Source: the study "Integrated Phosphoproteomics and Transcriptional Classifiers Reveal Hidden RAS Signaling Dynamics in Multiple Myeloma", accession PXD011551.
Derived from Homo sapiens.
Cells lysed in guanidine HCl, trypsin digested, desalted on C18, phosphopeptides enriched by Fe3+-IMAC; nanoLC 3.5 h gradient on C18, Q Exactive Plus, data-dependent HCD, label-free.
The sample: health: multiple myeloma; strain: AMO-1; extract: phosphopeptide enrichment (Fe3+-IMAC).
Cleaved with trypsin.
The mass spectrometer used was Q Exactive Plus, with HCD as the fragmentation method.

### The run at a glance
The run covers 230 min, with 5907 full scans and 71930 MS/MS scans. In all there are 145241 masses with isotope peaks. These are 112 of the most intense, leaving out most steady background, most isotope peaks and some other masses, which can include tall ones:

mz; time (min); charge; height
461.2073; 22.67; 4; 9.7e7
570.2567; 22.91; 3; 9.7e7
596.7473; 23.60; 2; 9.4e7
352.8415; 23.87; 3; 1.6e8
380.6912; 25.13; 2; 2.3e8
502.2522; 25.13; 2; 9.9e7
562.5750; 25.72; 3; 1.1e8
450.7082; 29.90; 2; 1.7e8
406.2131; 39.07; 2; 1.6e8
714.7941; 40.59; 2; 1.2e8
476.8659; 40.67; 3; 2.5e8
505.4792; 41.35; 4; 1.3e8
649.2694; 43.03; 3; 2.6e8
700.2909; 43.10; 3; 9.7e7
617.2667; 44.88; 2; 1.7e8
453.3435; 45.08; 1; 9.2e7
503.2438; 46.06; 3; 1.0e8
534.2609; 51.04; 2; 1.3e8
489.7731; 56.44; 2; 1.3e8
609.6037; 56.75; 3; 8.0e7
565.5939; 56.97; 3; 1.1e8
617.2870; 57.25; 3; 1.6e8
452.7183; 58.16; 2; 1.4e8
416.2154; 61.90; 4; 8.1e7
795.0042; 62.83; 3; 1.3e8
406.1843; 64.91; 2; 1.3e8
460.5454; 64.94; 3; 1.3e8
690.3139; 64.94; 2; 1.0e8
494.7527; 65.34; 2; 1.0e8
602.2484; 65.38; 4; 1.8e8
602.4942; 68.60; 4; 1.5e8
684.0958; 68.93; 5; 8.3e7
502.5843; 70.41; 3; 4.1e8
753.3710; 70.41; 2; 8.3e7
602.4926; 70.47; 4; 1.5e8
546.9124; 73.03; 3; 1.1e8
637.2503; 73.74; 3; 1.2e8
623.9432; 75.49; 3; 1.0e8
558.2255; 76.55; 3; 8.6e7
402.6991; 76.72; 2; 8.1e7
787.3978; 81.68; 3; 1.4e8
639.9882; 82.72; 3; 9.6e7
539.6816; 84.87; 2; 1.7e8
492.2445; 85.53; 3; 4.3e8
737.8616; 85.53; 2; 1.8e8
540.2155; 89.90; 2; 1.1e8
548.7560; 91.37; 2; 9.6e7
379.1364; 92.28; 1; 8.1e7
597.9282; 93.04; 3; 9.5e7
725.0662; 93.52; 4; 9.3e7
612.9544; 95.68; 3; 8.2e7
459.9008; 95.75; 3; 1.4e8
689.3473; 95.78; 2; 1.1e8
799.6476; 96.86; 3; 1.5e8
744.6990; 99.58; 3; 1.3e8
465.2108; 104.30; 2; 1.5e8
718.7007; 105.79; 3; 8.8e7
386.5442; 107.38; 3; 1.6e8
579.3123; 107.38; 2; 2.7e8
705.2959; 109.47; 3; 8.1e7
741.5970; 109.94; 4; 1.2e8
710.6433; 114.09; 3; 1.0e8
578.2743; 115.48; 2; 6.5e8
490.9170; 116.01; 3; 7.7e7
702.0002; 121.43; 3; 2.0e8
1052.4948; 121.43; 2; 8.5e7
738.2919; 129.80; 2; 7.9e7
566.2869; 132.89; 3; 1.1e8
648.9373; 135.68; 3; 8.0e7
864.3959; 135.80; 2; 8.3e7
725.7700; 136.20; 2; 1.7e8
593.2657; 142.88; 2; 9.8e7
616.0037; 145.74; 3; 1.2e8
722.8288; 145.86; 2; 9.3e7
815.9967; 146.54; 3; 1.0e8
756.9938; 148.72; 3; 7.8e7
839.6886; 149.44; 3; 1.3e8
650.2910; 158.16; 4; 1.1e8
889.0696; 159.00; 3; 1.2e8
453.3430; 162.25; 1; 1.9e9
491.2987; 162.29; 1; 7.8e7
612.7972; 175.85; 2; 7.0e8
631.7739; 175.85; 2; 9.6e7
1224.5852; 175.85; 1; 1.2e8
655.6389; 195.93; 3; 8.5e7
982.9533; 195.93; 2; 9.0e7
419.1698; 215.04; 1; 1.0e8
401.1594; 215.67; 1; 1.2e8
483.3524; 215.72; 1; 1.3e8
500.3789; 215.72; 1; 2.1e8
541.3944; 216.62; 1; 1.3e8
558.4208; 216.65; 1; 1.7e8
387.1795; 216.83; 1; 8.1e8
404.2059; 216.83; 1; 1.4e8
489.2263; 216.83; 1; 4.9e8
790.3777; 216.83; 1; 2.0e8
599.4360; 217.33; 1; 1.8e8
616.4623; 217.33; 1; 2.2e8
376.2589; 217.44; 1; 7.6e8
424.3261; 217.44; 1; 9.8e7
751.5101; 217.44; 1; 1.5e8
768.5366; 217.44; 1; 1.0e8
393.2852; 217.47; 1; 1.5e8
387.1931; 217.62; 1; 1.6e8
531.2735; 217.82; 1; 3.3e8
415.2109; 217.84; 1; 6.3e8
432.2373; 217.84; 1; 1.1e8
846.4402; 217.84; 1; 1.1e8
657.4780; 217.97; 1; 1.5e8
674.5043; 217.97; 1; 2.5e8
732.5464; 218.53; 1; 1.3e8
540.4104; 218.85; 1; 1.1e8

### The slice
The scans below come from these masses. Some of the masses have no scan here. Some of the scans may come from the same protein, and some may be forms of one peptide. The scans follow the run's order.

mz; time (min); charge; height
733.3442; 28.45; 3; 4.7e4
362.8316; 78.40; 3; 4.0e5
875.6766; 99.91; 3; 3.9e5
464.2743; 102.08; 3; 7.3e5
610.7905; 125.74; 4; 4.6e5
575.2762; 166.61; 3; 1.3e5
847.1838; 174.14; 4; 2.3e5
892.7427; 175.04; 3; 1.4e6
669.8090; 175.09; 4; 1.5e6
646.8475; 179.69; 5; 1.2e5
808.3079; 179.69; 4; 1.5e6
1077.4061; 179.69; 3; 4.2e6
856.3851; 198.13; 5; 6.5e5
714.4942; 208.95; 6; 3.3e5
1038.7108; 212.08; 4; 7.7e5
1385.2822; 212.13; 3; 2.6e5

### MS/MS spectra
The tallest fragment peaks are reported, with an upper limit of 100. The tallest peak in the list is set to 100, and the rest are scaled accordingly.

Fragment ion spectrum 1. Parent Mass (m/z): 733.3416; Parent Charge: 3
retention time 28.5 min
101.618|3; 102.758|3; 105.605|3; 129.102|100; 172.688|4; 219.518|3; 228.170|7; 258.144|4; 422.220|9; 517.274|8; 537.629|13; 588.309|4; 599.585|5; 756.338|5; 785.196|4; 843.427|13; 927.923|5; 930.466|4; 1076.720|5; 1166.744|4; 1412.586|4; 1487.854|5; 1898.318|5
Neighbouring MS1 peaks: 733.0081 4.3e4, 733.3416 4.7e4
Top candidate: VKQDSES(+79.97)PKSTSPSAAGGQQK with an M+1 precursor, tentative, 50% or VKQDSESPKS(+79.97)TSPSAAGGQQK with an M+1 precursor, speculative, 15% or VKQDS(+79.97)ESPKSTSPSAAGGQQK with an M+1 precursor, speculative, 10% or VKQDSESPKSTS(+79.97)PSAAGGQQK with an M+1 precursor, speculative, 5%
Protein: Zinc finger protein 800 (ZNF800, Q2TB10)
Fragment matches for the first candidate:
y1-18	129.102
b2	228.170
y2-17	258.144
y9(2+)	422.220
y5	517.274
y6	588.309
y9	843.427
y10	930.466

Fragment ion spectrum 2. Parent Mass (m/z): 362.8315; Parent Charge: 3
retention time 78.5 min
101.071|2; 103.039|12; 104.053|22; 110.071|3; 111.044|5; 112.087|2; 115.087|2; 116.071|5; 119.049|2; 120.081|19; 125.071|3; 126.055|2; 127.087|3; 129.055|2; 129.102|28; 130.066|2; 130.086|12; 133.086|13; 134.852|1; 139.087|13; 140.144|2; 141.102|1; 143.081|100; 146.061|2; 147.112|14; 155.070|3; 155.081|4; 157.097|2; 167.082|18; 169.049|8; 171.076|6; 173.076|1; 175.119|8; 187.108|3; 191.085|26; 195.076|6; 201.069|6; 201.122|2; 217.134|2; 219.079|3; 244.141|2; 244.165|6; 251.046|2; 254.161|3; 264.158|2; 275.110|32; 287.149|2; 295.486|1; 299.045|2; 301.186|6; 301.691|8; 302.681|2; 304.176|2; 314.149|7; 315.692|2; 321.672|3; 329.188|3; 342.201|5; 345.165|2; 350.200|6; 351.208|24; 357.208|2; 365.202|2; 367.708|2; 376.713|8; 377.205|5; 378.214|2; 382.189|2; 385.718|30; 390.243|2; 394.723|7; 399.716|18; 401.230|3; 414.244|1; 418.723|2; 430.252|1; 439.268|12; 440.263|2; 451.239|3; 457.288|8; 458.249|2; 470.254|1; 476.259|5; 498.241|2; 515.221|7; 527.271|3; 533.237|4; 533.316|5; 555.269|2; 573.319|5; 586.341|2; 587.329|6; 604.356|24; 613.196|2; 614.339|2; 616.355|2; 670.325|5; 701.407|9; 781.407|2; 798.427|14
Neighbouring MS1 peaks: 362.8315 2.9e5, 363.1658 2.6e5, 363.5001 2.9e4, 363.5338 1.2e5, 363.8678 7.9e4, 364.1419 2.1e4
Top candidate: SMS(+79.97)PFRGPK, fair, 80% or S(+79.97)MSPFRGPK, speculative, 20%
Protein: Membrane-associated tyrosine- and threonine-specific cdc2-inhibitory kinase (PKMYT1, Q99640)
Fragment matches for the first candidate:
immonium M	104.053
immonium R-17	112.087
immonium F	120.081
y1-18	129.102
y1-17	130.086
y1	147.112
a2	191.085
b2-18	201.069
b2	219.079
y2	244.165
y3	301.186
y5(2+)	302.681
y6(2+)	351.208
y7-98(2+)	385.718
int(PFR)	401.230
y4-17	440.263
y8-98(2+)	451.239
y4	457.288
int(PFRG)	458.249
y5-17	587.329
y5	604.356
y6	701.407

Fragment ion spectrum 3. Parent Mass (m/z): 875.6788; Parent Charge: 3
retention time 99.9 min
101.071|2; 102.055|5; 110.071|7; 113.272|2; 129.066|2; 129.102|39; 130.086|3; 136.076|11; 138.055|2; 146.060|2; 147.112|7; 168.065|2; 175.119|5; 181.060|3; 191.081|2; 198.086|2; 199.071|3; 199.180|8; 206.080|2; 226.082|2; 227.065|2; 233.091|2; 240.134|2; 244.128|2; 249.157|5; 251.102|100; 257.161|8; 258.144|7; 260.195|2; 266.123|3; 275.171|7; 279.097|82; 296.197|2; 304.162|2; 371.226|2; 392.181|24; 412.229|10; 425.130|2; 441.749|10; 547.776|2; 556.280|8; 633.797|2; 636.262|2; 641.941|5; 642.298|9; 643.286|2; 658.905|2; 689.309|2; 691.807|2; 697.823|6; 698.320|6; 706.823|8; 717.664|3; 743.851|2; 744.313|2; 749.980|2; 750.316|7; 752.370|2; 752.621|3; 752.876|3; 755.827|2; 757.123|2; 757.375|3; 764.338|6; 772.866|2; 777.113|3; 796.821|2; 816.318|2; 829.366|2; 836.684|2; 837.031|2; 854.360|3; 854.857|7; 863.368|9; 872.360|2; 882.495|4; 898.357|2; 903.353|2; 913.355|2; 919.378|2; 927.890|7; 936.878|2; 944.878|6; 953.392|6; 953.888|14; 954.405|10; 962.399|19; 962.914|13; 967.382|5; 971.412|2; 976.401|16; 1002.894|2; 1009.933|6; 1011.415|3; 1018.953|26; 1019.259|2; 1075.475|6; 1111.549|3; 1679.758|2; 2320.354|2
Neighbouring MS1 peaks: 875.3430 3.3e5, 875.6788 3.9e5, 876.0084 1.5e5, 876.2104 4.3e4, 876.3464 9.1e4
Top candidate: DYLLS(+79.97)ES(+79.97)EDEGDNDGERKHQK with an M+1 precursor, firm, 99%
Protein: U3 small nucleolar RNA-associated protein 14 homolog A (UTP14A, Q9BVJ6)
Fragment matches:
immonium Q	101.071
immonium E	102.055
immonium H	110.071
y1-18	129.102
y1-17	130.086
immonium Y	136.076
y1	147.112
a2	251.102
y2-18	257.161
y2-17	258.144
int(HQ)	266.123
y2	275.171
b2	279.097
b3	392.181
y3	412.229
y7(2+)	441.749
y9-17(2+)	547.776
y9(2+)	556.280
y11-17(2+)	633.797
y11(2+)	642.298
y12-18(2+)	697.823
y12-17(2+)	698.320
y12(2+)	706.823
y13-17(2+)	755.827
y13(2+)	764.338
y15-98(2+)	863.368
y7	882.495
y15-18(2+)	903.353
y16-98(2+)	927.890
y9	1111.549

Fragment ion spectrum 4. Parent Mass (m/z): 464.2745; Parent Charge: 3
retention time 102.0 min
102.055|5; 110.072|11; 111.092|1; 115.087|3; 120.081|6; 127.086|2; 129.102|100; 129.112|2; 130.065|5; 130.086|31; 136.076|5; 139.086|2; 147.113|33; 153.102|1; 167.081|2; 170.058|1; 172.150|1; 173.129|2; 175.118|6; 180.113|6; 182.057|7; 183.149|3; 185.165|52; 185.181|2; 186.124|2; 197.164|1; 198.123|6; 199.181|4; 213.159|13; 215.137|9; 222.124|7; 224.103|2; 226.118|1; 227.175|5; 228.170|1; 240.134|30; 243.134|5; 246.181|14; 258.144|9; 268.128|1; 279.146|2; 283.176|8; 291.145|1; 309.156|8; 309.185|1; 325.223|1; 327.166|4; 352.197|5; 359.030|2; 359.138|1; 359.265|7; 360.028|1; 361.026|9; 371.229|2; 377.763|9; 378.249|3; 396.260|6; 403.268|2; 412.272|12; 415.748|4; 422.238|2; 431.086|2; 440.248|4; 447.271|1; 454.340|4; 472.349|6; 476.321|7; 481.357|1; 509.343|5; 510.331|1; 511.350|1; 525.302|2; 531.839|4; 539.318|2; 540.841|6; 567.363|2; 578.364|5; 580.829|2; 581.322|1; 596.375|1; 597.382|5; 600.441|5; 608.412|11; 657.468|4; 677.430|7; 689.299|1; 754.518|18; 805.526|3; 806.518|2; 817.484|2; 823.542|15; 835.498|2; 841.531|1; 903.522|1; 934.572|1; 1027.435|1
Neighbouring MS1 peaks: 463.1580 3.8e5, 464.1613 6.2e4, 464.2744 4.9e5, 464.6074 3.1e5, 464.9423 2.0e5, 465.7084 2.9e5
Top candidate: VLEKS(+79.97)PGKLLVK, firm, 99%
Protein: Methyl-CpG-binding protein 2 (MECP2, P51608)
Fragment matches:
immonium E	102.055
y1-18	129.102
y1-17	130.086
y1	147.113
a2	185.165
b2	213.159
y2-18	228.170
y2	246.181
int(PGK)	283.176
y3	359.265
int(LEK)	371.229
y7(2+)	377.763
int(PGKL)	396.260
y8-98(2+)	412.272
y4-18	454.340
y4	472.349
y9-98(2+)	476.321
int(PGKLL)	509.343
b5-98	539.318
y10-98(2+)	540.841
y10-18(2+)	580.829
y10-17(2+)	581.322
y11-98(2+)	597.382
y5	600.441
int(PGKLLV)	608.412
y6	657.468
y7	754.518
y8-98	823.542
b9-98	934.572

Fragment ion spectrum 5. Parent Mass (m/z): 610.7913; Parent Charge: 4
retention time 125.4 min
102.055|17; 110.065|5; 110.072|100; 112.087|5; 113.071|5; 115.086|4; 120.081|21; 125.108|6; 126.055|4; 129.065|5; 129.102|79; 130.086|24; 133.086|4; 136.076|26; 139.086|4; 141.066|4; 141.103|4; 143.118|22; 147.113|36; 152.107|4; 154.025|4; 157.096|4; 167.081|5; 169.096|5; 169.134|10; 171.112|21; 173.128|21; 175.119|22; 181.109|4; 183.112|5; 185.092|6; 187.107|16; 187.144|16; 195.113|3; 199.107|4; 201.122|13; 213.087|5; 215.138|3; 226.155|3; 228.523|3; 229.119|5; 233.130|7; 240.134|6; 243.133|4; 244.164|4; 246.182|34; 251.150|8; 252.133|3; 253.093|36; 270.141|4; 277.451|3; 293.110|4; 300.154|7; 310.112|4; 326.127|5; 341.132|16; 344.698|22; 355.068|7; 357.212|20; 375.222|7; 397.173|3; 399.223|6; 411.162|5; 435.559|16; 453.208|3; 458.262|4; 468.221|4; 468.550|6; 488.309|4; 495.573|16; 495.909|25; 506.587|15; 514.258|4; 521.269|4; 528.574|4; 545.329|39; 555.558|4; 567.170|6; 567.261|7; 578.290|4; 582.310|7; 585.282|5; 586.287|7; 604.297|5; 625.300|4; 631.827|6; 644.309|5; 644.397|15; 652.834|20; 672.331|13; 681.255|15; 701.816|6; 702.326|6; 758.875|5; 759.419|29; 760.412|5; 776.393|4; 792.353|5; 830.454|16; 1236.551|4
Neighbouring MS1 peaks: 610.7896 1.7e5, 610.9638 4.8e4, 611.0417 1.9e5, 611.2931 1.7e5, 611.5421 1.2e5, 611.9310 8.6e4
Top candidate: HDGTSNS(+79.97)PSKKYEVADVGIEVK, fair, 80% or HDGTS(+79.97)NSPSKKYEVADVGIEVK, speculative, 15%
Protein: Zinc finger protein 800 (ZNF800, Q2TB10)
Fragment matches for the first candidate:
immonium E	102.055
immonium H	110.072
y1-18	129.102
y1-17	130.086
immonium Y	136.076
y1	147.113
y2	246.182
b2	253.093
int(EVA)	300.154
b3	310.112
b7-98(2+)	341.132
y3-18	357.212
y3	375.222
int(VGIE)	399.223
b4	411.162
y4	488.309
y10-17(2+)	521.269
y5	545.329
precursor-98(4+)	586.287
y6	644.397
b7-98	681.255
y7	759.419
y8	830.454

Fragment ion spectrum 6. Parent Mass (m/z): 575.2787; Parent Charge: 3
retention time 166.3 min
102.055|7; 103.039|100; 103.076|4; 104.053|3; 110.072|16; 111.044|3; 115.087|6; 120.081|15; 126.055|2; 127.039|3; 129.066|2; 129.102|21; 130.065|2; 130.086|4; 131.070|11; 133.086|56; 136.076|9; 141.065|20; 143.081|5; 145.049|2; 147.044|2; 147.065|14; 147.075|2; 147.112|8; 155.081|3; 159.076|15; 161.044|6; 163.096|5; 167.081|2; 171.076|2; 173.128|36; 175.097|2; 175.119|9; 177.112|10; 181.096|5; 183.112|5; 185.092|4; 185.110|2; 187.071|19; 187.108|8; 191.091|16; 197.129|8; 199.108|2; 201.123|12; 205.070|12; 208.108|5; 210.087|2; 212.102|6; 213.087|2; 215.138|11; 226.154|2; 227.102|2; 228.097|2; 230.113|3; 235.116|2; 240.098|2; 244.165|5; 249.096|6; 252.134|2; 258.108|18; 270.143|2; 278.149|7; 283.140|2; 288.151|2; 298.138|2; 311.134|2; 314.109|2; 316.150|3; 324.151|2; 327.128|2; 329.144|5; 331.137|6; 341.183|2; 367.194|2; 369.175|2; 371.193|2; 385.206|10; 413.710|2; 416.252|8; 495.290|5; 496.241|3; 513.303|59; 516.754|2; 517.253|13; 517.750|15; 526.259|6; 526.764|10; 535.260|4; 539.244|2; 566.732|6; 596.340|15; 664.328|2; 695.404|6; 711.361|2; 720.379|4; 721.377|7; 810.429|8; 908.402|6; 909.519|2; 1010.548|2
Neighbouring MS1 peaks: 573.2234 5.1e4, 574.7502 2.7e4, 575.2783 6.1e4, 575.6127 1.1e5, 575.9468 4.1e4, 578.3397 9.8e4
Top candidate: ADAASSLTVDVT(+79.97)PPTAK, firm, 98%
Protein: Golgi reassembly-stacking protein 2 (GORASP2, Q9H8Y8)
Fragment matches:
y1-18	129.102
y1-17	130.086
y1	147.112
a2	159.076
b2	187.071
y2-17	201.123
a3	230.113
b3-18	240.098
int(PTA-18)	252.134
b3	258.108
int(PTA)	270.143
int(TVD-18)	298.138
b4-18	311.134
int(TVD)	316.150
b4	329.144
y4	416.252
y5-18	495.290
y5	513.303
y6-98	596.340
y7-98	695.404
y8-98	810.429
y8	908.402
y10-98	1010.548

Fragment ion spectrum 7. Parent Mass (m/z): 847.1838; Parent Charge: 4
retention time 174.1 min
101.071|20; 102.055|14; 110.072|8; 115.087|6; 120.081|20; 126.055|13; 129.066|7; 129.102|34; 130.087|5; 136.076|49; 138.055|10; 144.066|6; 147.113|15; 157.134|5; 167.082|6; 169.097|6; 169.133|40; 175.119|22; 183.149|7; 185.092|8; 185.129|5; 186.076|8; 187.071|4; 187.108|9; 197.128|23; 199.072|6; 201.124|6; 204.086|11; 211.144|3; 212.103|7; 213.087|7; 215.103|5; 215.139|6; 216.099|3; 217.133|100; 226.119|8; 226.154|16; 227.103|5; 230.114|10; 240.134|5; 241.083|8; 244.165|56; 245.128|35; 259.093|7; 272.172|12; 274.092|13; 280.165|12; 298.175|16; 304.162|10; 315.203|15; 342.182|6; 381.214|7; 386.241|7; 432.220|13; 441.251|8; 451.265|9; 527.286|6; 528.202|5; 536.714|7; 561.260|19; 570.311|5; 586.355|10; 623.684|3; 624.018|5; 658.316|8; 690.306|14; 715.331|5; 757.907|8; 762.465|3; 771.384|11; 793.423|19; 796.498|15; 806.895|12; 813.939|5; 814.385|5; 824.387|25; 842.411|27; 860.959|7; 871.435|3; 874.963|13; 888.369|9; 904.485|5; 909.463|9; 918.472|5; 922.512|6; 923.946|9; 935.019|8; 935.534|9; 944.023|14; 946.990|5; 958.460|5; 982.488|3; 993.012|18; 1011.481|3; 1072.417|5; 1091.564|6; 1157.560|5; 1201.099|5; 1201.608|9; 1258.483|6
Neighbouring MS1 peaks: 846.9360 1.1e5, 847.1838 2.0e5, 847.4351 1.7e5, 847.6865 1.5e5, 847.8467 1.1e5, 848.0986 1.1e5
Top candidate: PFPVTTQGSQQTQPPQKHYGITS(+79.97)PISLAAPK with an M+1 precursor, tentative, 55% or PFPVTTQGSQQTQPPQKHYGIT(+79.97)SPISLAAPK with an M+1 precursor, speculative, 20% or PFPVTTQGSQQTQPPQKHY(+79.97)GITSPISLAAPK with an M+1 precursor, speculative, 10%
Protein: Poly(A) polymerase alpha (PAPOLA, P51003)
Fragment matches for the first candidate:
immonium Q	101.071
immonium H	110.072
immonium F	120.081
y1-18	129.102
y1-17	130.087
immonium Y	136.076
y1	147.113
a2	217.133
y2-18	226.154
int(AAP)	240.134
y2	244.165
b2	245.128
y3-17	298.175
y3	315.203
b3	342.182
y4	386.241
b4	441.251
int(PPQK)	451.265
int(PVTTQ)	527.286
y6	586.355
y8	796.498
y18-98(2+)	944.023
y18(2+)	993.012

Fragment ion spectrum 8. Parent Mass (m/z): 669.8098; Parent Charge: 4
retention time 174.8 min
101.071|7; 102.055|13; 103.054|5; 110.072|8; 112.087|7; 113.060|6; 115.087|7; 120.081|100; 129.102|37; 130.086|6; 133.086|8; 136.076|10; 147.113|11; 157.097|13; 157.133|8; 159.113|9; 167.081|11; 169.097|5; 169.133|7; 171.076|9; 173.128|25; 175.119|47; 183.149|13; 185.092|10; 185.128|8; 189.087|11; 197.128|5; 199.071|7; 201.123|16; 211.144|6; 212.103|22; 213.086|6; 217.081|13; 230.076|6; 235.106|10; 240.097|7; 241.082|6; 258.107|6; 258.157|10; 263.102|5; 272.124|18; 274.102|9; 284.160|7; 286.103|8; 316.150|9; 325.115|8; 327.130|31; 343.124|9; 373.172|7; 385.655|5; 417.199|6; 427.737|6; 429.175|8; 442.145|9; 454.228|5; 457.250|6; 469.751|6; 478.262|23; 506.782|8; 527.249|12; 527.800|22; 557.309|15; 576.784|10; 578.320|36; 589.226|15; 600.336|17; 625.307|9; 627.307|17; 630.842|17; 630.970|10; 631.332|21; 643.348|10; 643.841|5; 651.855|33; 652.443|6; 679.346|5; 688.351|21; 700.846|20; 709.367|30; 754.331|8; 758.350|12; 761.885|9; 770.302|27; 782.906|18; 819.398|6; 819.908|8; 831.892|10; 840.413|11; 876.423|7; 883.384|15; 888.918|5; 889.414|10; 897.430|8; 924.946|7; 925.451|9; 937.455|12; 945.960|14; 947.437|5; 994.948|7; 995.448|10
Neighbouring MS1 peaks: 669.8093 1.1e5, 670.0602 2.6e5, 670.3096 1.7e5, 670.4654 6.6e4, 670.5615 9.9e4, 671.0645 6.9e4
Top candidate: VGDTSLDPNDFDFTVTGRGS(+79.97)PSRR, good, 85% or VGDTSLDPNDFDFTVTGRGSPS(+79.97)RR, speculative, 5% or VGDTSLDPNDFDFTVT(+79.97)GRGSPSRR, speculative, 5%
Protein: Methyl-CpG-binding protein 2 (MECP2, P51608)
Fragment matches for the first candidate:
immonium R-17	112.087
immonium F	120.081
a2	129.102
b2	157.097
int(PS-18)	167.081
int(TS-18)	171.076
int(SL-28)	173.128
y1	175.119
int(PS)	185.092
int(TS)	189.087
int(DT-18)	199.071
int(SL)	201.123
int(PN)	212.103
int(DP)	213.086
int(DT)	217.081
int(ND)	230.076
int(DF-28)	235.106
y4(2+)	258.157
int(DF)	263.102
b3	272.124
int(GDT)	274.102
int(SLD)	316.150
int(DPN)	327.130
b4	373.172
int(DTSL)	417.199
y8-98(2+)	427.737
y9-98(2+)	478.262
y9(2+)	527.249
y10-98(2+)	527.800
y10(2+)	576.784
y11-98(2+)	578.320
int(PNDFD)	589.226
y11(2+)	627.307
y12-98(2+)	651.855
y12(2+)	700.846
y13-98(2+)	709.367
y13(2+)	758.350
y14-98(2+)	782.906
y14(2+)	831.892
y15-98(2+)	840.413
y15(2+)	889.414
y16-98(2+)	897.430
y17-98(2+)	945.960
y17(2+)	994.948
y17(2+) isotope	995.448

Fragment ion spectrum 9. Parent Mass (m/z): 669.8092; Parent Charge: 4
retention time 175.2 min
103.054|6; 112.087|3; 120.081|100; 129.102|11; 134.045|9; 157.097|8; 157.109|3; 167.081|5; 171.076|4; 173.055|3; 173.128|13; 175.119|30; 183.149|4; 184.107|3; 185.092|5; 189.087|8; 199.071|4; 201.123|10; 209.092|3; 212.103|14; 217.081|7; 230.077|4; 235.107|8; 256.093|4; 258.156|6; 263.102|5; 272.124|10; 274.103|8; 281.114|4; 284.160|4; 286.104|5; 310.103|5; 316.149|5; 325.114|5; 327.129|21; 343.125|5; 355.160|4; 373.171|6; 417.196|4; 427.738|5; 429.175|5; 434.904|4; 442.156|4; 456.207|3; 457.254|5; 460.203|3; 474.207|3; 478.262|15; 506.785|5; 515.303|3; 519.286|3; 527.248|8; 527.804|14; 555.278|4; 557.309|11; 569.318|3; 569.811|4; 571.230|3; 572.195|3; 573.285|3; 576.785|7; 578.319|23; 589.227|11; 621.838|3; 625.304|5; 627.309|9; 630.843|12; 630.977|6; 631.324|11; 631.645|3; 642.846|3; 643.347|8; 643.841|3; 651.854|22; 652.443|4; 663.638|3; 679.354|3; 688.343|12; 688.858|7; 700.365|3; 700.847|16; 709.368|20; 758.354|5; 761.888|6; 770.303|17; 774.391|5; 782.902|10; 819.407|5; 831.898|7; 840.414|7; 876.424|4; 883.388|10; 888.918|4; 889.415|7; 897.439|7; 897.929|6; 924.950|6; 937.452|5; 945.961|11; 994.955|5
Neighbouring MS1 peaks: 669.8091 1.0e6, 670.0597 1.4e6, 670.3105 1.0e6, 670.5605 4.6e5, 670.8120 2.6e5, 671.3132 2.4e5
Same precursor as scan 8 and at about the same time. The peaks in common include that scan's y9(2+), y10(2+), y11(2+), y12(2+), y13(2+), y14(2+), y15(2+) and y17(2+).
Top candidate: VGDTSLDPNDFDFTVTGRGS(+79.97)PSRR, good, 95%
Protein: Methyl-CpG-binding protein 2 (MECP2, P51608)
Fragment matches:
immonium R-17	112.087
immonium F	120.081
a2	129.102
b2	157.097
y1-18	157.109
int(PS-18)	167.081
int(TS-18)	171.076
int(GD)	173.055
int(SL-28)	173.128
y1	175.119
int(PN-28)	184.107
int(PS)	185.092
int(TS)	189.087
int(DT-18)	199.071
int(SL)	201.123
int(PN)	212.103
int(DT)	217.081
int(ND)	230.077
int(DF-28)	235.107
int(GDT-18)	256.093
y4(2+)	258.156
int(DF)	263.102
b3	272.124
int(GDT)	274.103
int(SLD)	316.149
int(DPN)	327.129
b4-18	355.160
b4	373.171
int(DTSL)	417.196
y8-98(2+)	427.738
int(DPND)	442.156
b5	460.203
y9-98(2+)	478.262
y4	515.303
y9(2+)	527.248
y10-98(2+)	527.804
b6-18	555.278
b6	573.285
y10(2+)	576.785
y11-98(2+)	578.319
int(PNDFD)	589.227
y11(2+)	627.309
y12-98(2+)	651.854
y17(3+)	663.638
y12(2+)	700.847
y13-98(2+)	709.368
y13(2+)	758.354
y14-98(2+)	782.902
y14(2+)	831.898
y15-98(2+)	840.414
y15(2+)	889.415
y16-98(2+)	897.439
y17-98(2+)	945.961
y17(2+)	994.955

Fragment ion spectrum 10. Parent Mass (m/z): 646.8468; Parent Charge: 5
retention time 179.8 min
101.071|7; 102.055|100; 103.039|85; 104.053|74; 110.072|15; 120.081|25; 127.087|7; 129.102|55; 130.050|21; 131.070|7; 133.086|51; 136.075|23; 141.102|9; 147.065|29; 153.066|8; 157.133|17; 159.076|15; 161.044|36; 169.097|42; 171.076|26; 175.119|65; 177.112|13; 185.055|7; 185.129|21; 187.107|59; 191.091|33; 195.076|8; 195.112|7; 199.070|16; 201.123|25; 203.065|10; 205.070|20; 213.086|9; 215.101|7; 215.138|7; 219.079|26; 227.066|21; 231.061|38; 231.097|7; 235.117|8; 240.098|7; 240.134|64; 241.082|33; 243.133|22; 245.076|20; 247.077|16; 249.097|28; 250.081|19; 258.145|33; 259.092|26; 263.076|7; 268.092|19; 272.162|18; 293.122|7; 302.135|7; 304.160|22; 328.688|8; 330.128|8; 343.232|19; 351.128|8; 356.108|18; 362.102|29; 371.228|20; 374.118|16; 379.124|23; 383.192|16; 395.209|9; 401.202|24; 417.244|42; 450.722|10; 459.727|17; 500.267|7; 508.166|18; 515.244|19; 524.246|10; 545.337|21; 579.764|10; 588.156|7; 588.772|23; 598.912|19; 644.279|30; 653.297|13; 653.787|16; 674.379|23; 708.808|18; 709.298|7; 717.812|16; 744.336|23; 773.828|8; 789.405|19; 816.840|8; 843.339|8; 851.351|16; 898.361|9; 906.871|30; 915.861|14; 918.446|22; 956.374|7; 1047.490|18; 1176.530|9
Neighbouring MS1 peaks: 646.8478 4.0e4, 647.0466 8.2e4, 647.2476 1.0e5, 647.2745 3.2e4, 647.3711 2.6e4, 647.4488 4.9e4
Top candidate: VSALEEDMDDVES(+79.97)S(+79.97)EEEEEEDEKLER, firm, 99%
Protein: Pre-mRNA-splicing factor 38A (PRPF38A, Q8NAV1)
Fragment matches:
immonium E	102.055
immonium M	104.053
b2-18	169.097
y1	175.119
b2	187.107
b3-18	240.134
b3	258.145
int(SAL)	272.162
y2	304.160
y5-18(2+)	328.688
int(DDV)	330.128
a4	343.232
int(EED-18)	356.108
int(DMD)	362.102
b4	371.228
int(EED)	374.118
y6(2+)	395.209
int(SALE)	401.202
y3	417.244
y7-18(2+)	450.722
y7(2+)	459.727
b5	500.267
y8-18(2+)	515.244
y8(2+)	524.246
y4	545.337
y9-18(2+)	579.764
y9(2+)	588.772
y10-18(2+)	644.279
y10(2+)	653.297
y5	674.379
y11-18(2+)	708.808
y11-17(2+)	709.298
y11(2+)	717.812
b7	744.336
y12-17(2+)	773.828
y6	789.405
y13-98(2+)	816.840
y7	918.446
y8	1047.490
y9	1176.530

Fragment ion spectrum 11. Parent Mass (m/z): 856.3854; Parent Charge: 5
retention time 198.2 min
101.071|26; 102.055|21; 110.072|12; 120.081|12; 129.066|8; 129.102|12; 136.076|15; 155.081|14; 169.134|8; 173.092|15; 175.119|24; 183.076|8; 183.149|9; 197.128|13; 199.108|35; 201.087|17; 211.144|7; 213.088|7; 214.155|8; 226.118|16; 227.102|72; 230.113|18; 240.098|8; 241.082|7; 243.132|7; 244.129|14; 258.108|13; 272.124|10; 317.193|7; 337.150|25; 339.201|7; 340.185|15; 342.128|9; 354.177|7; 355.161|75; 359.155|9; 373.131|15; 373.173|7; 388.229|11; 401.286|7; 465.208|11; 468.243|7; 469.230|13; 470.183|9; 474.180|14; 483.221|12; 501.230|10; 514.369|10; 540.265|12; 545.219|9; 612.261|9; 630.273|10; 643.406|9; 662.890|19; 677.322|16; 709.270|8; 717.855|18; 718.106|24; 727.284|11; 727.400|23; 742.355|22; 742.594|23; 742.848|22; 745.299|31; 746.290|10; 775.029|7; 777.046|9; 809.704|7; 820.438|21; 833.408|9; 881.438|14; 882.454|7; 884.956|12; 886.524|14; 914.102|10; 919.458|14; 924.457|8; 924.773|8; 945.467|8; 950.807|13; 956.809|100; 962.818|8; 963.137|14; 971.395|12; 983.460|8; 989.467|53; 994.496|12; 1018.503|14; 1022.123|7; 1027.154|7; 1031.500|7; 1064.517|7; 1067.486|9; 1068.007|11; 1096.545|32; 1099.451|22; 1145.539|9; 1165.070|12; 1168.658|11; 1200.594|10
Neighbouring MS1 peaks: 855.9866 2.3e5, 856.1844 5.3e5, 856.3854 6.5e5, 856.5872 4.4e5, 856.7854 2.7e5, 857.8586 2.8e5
Top candidate: EAATQEDPEQLPELEAHGVS(+79.97)ES(+79.97)EGEERPVAEEEILLR with an M+2 precursor, firm, 99%
Protein: U3 small nucleolar RNA-associated protein 14 homolog A (UTP14A, Q9BVJ6)
Fragment matches:
immonium Q	101.071
a1	102.055
immonium H	110.072
a2	173.092
y1	175.119
b2-18	183.076
b2	201.087
a3	244.129
b3	272.124
int(QLP)	339.201
int(LPE)	340.185
int(EDP)	342.128
b4-18	355.161
int(TQE)	359.155
b4	373.173
y3	401.286
int(PEQL)	468.243
int(PELE)	469.230
int(TQED)	474.180
b5-18	483.221
b5	501.230
y4	514.369
int(PELEA)	540.265
b6-18	612.261
b6	630.273
y5	643.406
y11(2+)	662.890
int(PELEAH)	677.322
b7-18	727.284
y12(2+)	727.400
b7	745.299
y14(2+)	820.438
y15(2+)	884.956
y16-98(2+)	919.458
b9	971.395
y26(3+)	1022.123
y18-98(2+)	1067.486
b10	1099.451
y10	1168.658

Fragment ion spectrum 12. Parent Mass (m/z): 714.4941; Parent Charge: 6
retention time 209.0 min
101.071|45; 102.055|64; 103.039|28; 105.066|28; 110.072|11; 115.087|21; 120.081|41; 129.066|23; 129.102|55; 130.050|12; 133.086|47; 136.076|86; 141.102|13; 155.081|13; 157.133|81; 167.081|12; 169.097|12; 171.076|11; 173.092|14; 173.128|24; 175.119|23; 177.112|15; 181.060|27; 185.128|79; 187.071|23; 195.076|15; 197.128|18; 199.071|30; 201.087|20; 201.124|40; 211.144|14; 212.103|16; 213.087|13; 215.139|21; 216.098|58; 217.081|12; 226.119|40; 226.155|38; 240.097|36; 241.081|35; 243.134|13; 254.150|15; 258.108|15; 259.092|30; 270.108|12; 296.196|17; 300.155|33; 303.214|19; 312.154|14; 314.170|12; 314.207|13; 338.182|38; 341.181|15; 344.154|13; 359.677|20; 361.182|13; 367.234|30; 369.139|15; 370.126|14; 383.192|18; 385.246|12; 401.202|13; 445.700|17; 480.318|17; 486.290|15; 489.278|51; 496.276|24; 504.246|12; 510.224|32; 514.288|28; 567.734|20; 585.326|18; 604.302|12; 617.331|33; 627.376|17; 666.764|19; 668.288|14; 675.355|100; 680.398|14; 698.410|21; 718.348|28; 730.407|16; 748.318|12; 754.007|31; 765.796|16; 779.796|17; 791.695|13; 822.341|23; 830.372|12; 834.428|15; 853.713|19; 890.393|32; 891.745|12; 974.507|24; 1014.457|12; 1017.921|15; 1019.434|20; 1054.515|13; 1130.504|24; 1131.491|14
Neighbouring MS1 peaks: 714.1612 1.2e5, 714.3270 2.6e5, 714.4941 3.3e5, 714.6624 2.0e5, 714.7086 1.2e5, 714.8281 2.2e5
Top candidate: LAESLLALS(+79.97)QQEELADLPKDYLLSES(+79.97)EDEGDNDGERK with an M+2 precursor, speculative, 30% or LAESLLALSQQEELADLPKDYLLS(+79.97)ES(+79.97)EDEGDNDGERK with an M+2 precursor, speculative, 20% or LAESLLALS(+79.97)QQEELADLPKDYLLS(+79.97)ESEDEGDNDGERK with an M+2 precursor, speculative, 10% or LAESLLALS(+79.97)QQEELADLPKDY(+79.97)LLSESEDEGDNDGERK with an M+2 precursor, speculative, 10%
Protein: U3 small nucleolar RNA-associated protein 14 homolog A (UTP14A, Q9BVJ6), if the peptide is right
Fragment matches for the first candidate:
immonium Q	101.071
immonium E	102.055
y1-18	129.102
immonium Y	136.076
a2	157.133
b2	185.128
int(SLL-18)	296.196
int(LAD)	300.155
y2	303.214
b3	314.170
int(SLL)	314.207
int(PKD)	341.181
y6(2+)	359.677
b4-18	383.192
int(SLLA)	385.246
b4	401.202
y8(2+)	445.700
a5	486.290
y4	489.278
b5-18	496.276
int(PKDY)	504.246
y9(2+)	510.224
b5	514.288
y10(2+)	567.734
y5	604.302
int(PKDYL)	617.331
b6	627.376
y12-98(2+)	666.764
b7-18	680.398
b7	698.410
y6	718.348
y21(3+)	830.372
y8	890.393
y9	1019.434

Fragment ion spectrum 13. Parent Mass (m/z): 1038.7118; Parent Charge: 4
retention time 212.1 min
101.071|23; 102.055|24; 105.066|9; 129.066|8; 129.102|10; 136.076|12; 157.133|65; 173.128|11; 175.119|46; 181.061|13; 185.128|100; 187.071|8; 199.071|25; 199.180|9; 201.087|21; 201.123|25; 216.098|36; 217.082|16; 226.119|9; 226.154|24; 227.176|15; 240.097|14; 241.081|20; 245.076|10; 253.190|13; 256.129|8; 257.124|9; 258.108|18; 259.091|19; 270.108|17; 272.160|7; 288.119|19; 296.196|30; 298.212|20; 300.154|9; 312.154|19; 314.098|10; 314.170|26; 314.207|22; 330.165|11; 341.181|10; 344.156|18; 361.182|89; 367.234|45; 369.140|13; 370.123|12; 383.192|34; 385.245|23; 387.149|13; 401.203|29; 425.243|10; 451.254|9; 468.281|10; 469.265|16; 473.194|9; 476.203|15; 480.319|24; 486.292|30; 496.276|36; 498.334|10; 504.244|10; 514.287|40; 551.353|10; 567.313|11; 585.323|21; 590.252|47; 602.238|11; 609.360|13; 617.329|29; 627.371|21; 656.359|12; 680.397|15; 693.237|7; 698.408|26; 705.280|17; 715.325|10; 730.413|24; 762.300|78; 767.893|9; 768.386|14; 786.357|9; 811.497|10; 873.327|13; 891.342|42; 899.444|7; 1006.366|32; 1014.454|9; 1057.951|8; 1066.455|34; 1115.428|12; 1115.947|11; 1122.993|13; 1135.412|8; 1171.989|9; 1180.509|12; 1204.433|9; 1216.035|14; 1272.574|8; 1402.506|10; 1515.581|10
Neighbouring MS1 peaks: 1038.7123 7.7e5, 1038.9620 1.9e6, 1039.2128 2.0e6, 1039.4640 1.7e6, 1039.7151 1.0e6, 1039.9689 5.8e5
Top candidate: LAESLLALSQQEELADLPKDYLLS(+79.97)ES(+79.97)EDEGDNDGER, fair, 70% or LAESLLALSQQEELADLPKDY(+79.97)LLSES(+79.97)EDEGDNDGER, speculative, 15% or LAESLLALS(+79.97)QQEELADLPKDYLLSES(+79.97)EDEGDNDGER, speculative, 5%
Protein: U3 small nucleolar RNA-associated protein 14 homolog A (UTP14A, Q9BVJ6)
Fragment matches for the first candidate:
immonium Q	101.071
immonium E	102.055
immonium Y	136.076
a2	157.133
int(SL-28)	173.128
y1	175.119
b2	185.128
int(AD)	187.071
int(ES-18)	199.071
int(LL-28)	199.180
int(AE)	201.087
int(SL)	201.123
int(SQ)	216.098
int(ES)	217.082
int(PK)	226.154
int(LL)	227.176
int(QE-18)	240.097
int(EE-18)	241.081
int(ED)	245.076
int(QQ)	257.124
int(QE)	258.108
int(EE)	259.091
int(AES-18)	270.108
int(ALS)	272.160
int(AES)	288.119
int(SLL-18)	296.196
int(LLA)	298.212
int(LAD)	300.154
int(ESL-18)	312.154
b3	314.170
int(SLL)	314.207
int(ESL)	330.165
int(PKD)	341.181
y3-17	344.156
y3	361.182
int(QEE-18)	369.140
b4-18	383.192
int(SLLA)	385.245
int(QEE)	387.149
b4	401.203
a5	486.292
b5-18	496.276
int(PKDY)	504.244
b5	514.287
y5	590.252
b6-18	609.360
int(PKDYL)	617.329
b6	627.371
b7-18	680.397
b7	698.408
y6	705.280
int(PKDYLL)	730.413
y7	762.300
b8	811.497
y8-18	873.327
y8	891.342
y9	1006.366
y10	1135.412
y20-98(2+)	1171.989
y11-98	1204.433

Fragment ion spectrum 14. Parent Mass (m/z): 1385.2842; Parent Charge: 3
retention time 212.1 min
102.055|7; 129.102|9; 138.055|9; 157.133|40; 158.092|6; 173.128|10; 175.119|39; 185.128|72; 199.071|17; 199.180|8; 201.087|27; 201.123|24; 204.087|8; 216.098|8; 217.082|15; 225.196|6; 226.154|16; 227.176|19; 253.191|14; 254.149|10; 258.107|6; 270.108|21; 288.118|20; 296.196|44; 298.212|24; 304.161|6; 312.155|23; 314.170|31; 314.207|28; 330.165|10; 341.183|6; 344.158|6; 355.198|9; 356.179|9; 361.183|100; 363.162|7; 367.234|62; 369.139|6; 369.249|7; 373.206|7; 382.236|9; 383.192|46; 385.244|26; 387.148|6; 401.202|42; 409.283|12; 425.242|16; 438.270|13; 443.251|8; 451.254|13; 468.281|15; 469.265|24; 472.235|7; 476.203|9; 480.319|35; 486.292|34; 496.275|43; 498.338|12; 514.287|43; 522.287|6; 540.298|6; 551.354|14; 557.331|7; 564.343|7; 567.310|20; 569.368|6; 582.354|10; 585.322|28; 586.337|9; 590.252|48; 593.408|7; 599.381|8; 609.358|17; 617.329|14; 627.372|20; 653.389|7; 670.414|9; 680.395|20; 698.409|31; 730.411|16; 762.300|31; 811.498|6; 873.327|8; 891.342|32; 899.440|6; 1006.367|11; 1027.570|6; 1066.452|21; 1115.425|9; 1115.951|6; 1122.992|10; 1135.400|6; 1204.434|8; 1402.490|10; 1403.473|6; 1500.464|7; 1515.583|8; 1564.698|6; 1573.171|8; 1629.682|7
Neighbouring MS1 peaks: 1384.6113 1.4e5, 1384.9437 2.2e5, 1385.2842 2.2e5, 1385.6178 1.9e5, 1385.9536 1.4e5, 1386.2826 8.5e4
Top candidate: LAESLLALSQQEELADLPKDYLLS(+79.97)ES(+79.97)EDEGDNDGER with an M+2 precursor, good, 90%
Protein: U3 small nucleolar RNA-associated protein 14 homolog A (UTP14A, Q9BVJ6)
Fragment matches:
immonium E	102.055
a2	157.133
y1-17	158.092
int(SL-28)	173.128
y1	175.119
b2	185.128
int(ES-18)	199.071
int(LL-28)	199.180
int(AE)	201.087
int(SL)	201.123
int(SQ)	216.098
int(ES)	217.082
int(PK)	226.154
int(LL)	227.176
int(QE)	258.107
int(AES-18)	270.108
int(AES)	288.118
int(SLL-18)	296.196
int(LLA)	298.212
y2	304.161
int(ESL-18)	312.155
b3	314.170
int(SLL)	314.207
int(ESL)	330.165
int(PKD)	341.183
y3-17	344.158
y3	361.183
int(QEE-18)	369.139
a4	373.206
b4-18	383.192
int(SLLA)	385.244
int(QEE)	387.148
b4	401.202
int(ESLL)	443.251
a5	486.292
b5-18	496.275
b5	514.287
y5	590.252
b6-18	609.358
int(PKDYL)	617.329
b6	627.372
a7	670.414
b7-18	680.395
b7	698.409
int(PKDYLL)	730.411
y7	762.300
b8	811.498
y8-18	873.327
y8	891.342
y9	1006.367
y11-98	1204.434
y13-98	1500.464

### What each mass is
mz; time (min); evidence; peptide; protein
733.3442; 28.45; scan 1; VKQDSES(+79.97)PKSTSPSAAGGQQK with an M+1 precursor (site uncertain); ZNF800
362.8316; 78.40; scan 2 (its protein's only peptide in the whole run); SMS(+79.97)PFRGPK (site uncertain); PKMYT1 (rests on one peptide)
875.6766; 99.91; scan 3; DYLLS(+79.97)ES(+79.97)EDEGDNDGERKHQK with an M+1 precursor; UTP14A
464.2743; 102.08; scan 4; VLEKS(+79.97)PGKLLVK; MECP2
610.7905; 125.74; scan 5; HDGTSNS(+79.97)PSKKYEVADVGIEVK (site uncertain); ZNF800
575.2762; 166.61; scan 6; ADAASSLTVDVT(+79.97)PPTAK; GORASP2
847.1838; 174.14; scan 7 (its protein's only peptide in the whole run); PFPVTTQGSQQTQPPQKHYGITS(+79.97)PISLAAPK with an M+1 precursor (site uncertain); PAPOLA (rests on one peptide)
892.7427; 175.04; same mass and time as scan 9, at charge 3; VGDTSLDPNDFDFTVTGRGS(+79.97)PSRR; MECP2
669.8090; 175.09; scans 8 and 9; VGDTSLDPNDFDFTVTGRGS(+79.97)PSRR; MECP2
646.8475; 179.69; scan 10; VSALEEDMDDVES(+79.97)S(+79.97)EEEEEEDEKLER; PRPF38A
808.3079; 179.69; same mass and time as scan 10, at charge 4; VSALEEDMDDVES(+79.97)S(+79.97)EEEEEEDEKLER; PRPF38A
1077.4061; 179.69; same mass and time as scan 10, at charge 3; VSALEEDMDDVES(+79.97)S(+79.97)EEEEEEDEKLER; PRPF38A
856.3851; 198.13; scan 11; EAATQEDPEQLPELEAHGVS(+79.97)ES(+79.97)EGEERPVAEEEILLR with an M+2 precursor; UTP14A
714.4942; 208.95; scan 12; LAESLLALS(+79.97)QQEELADLPKDYLLSES(+79.97)EDEGDNDGERK with an M+2 precursor (only a guess); UTP14A, if the peptide is right
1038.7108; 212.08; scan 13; LAESLLALSQQEELADLPKDYLLS(+79.97)ES(+79.97)EDEGDNDGER (site uncertain); UTP14A
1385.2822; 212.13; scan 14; LAESLLALSQQEELADLPKDYLLS(+79.97)ES(+79.97)EDEGDNDGER with an M+2 precursor; UTP14A

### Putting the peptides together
- Scans 1 and 5: 2 peptides of Zinc finger protein 800 (ZNF800, Q2TB10). These scans cover residues 451-471 and 589-610 of its 664 residues.
- Scans 3, 11, 13 and 14: 3 peptides of U3 small nucleolar RNA-associated protein 14 homolog A (UTP14A, Q9BVJ6). These scans cover residues 6-45 and 386-422 of its 771 residues. Scan 12 may belong here too.
- Scans 4, 8 and 9: 2 peptides of Methyl-CpG-binding protein 2 (MECP2, P51608). These scans cover residues 145-168 and 212-223 of its 486 residues.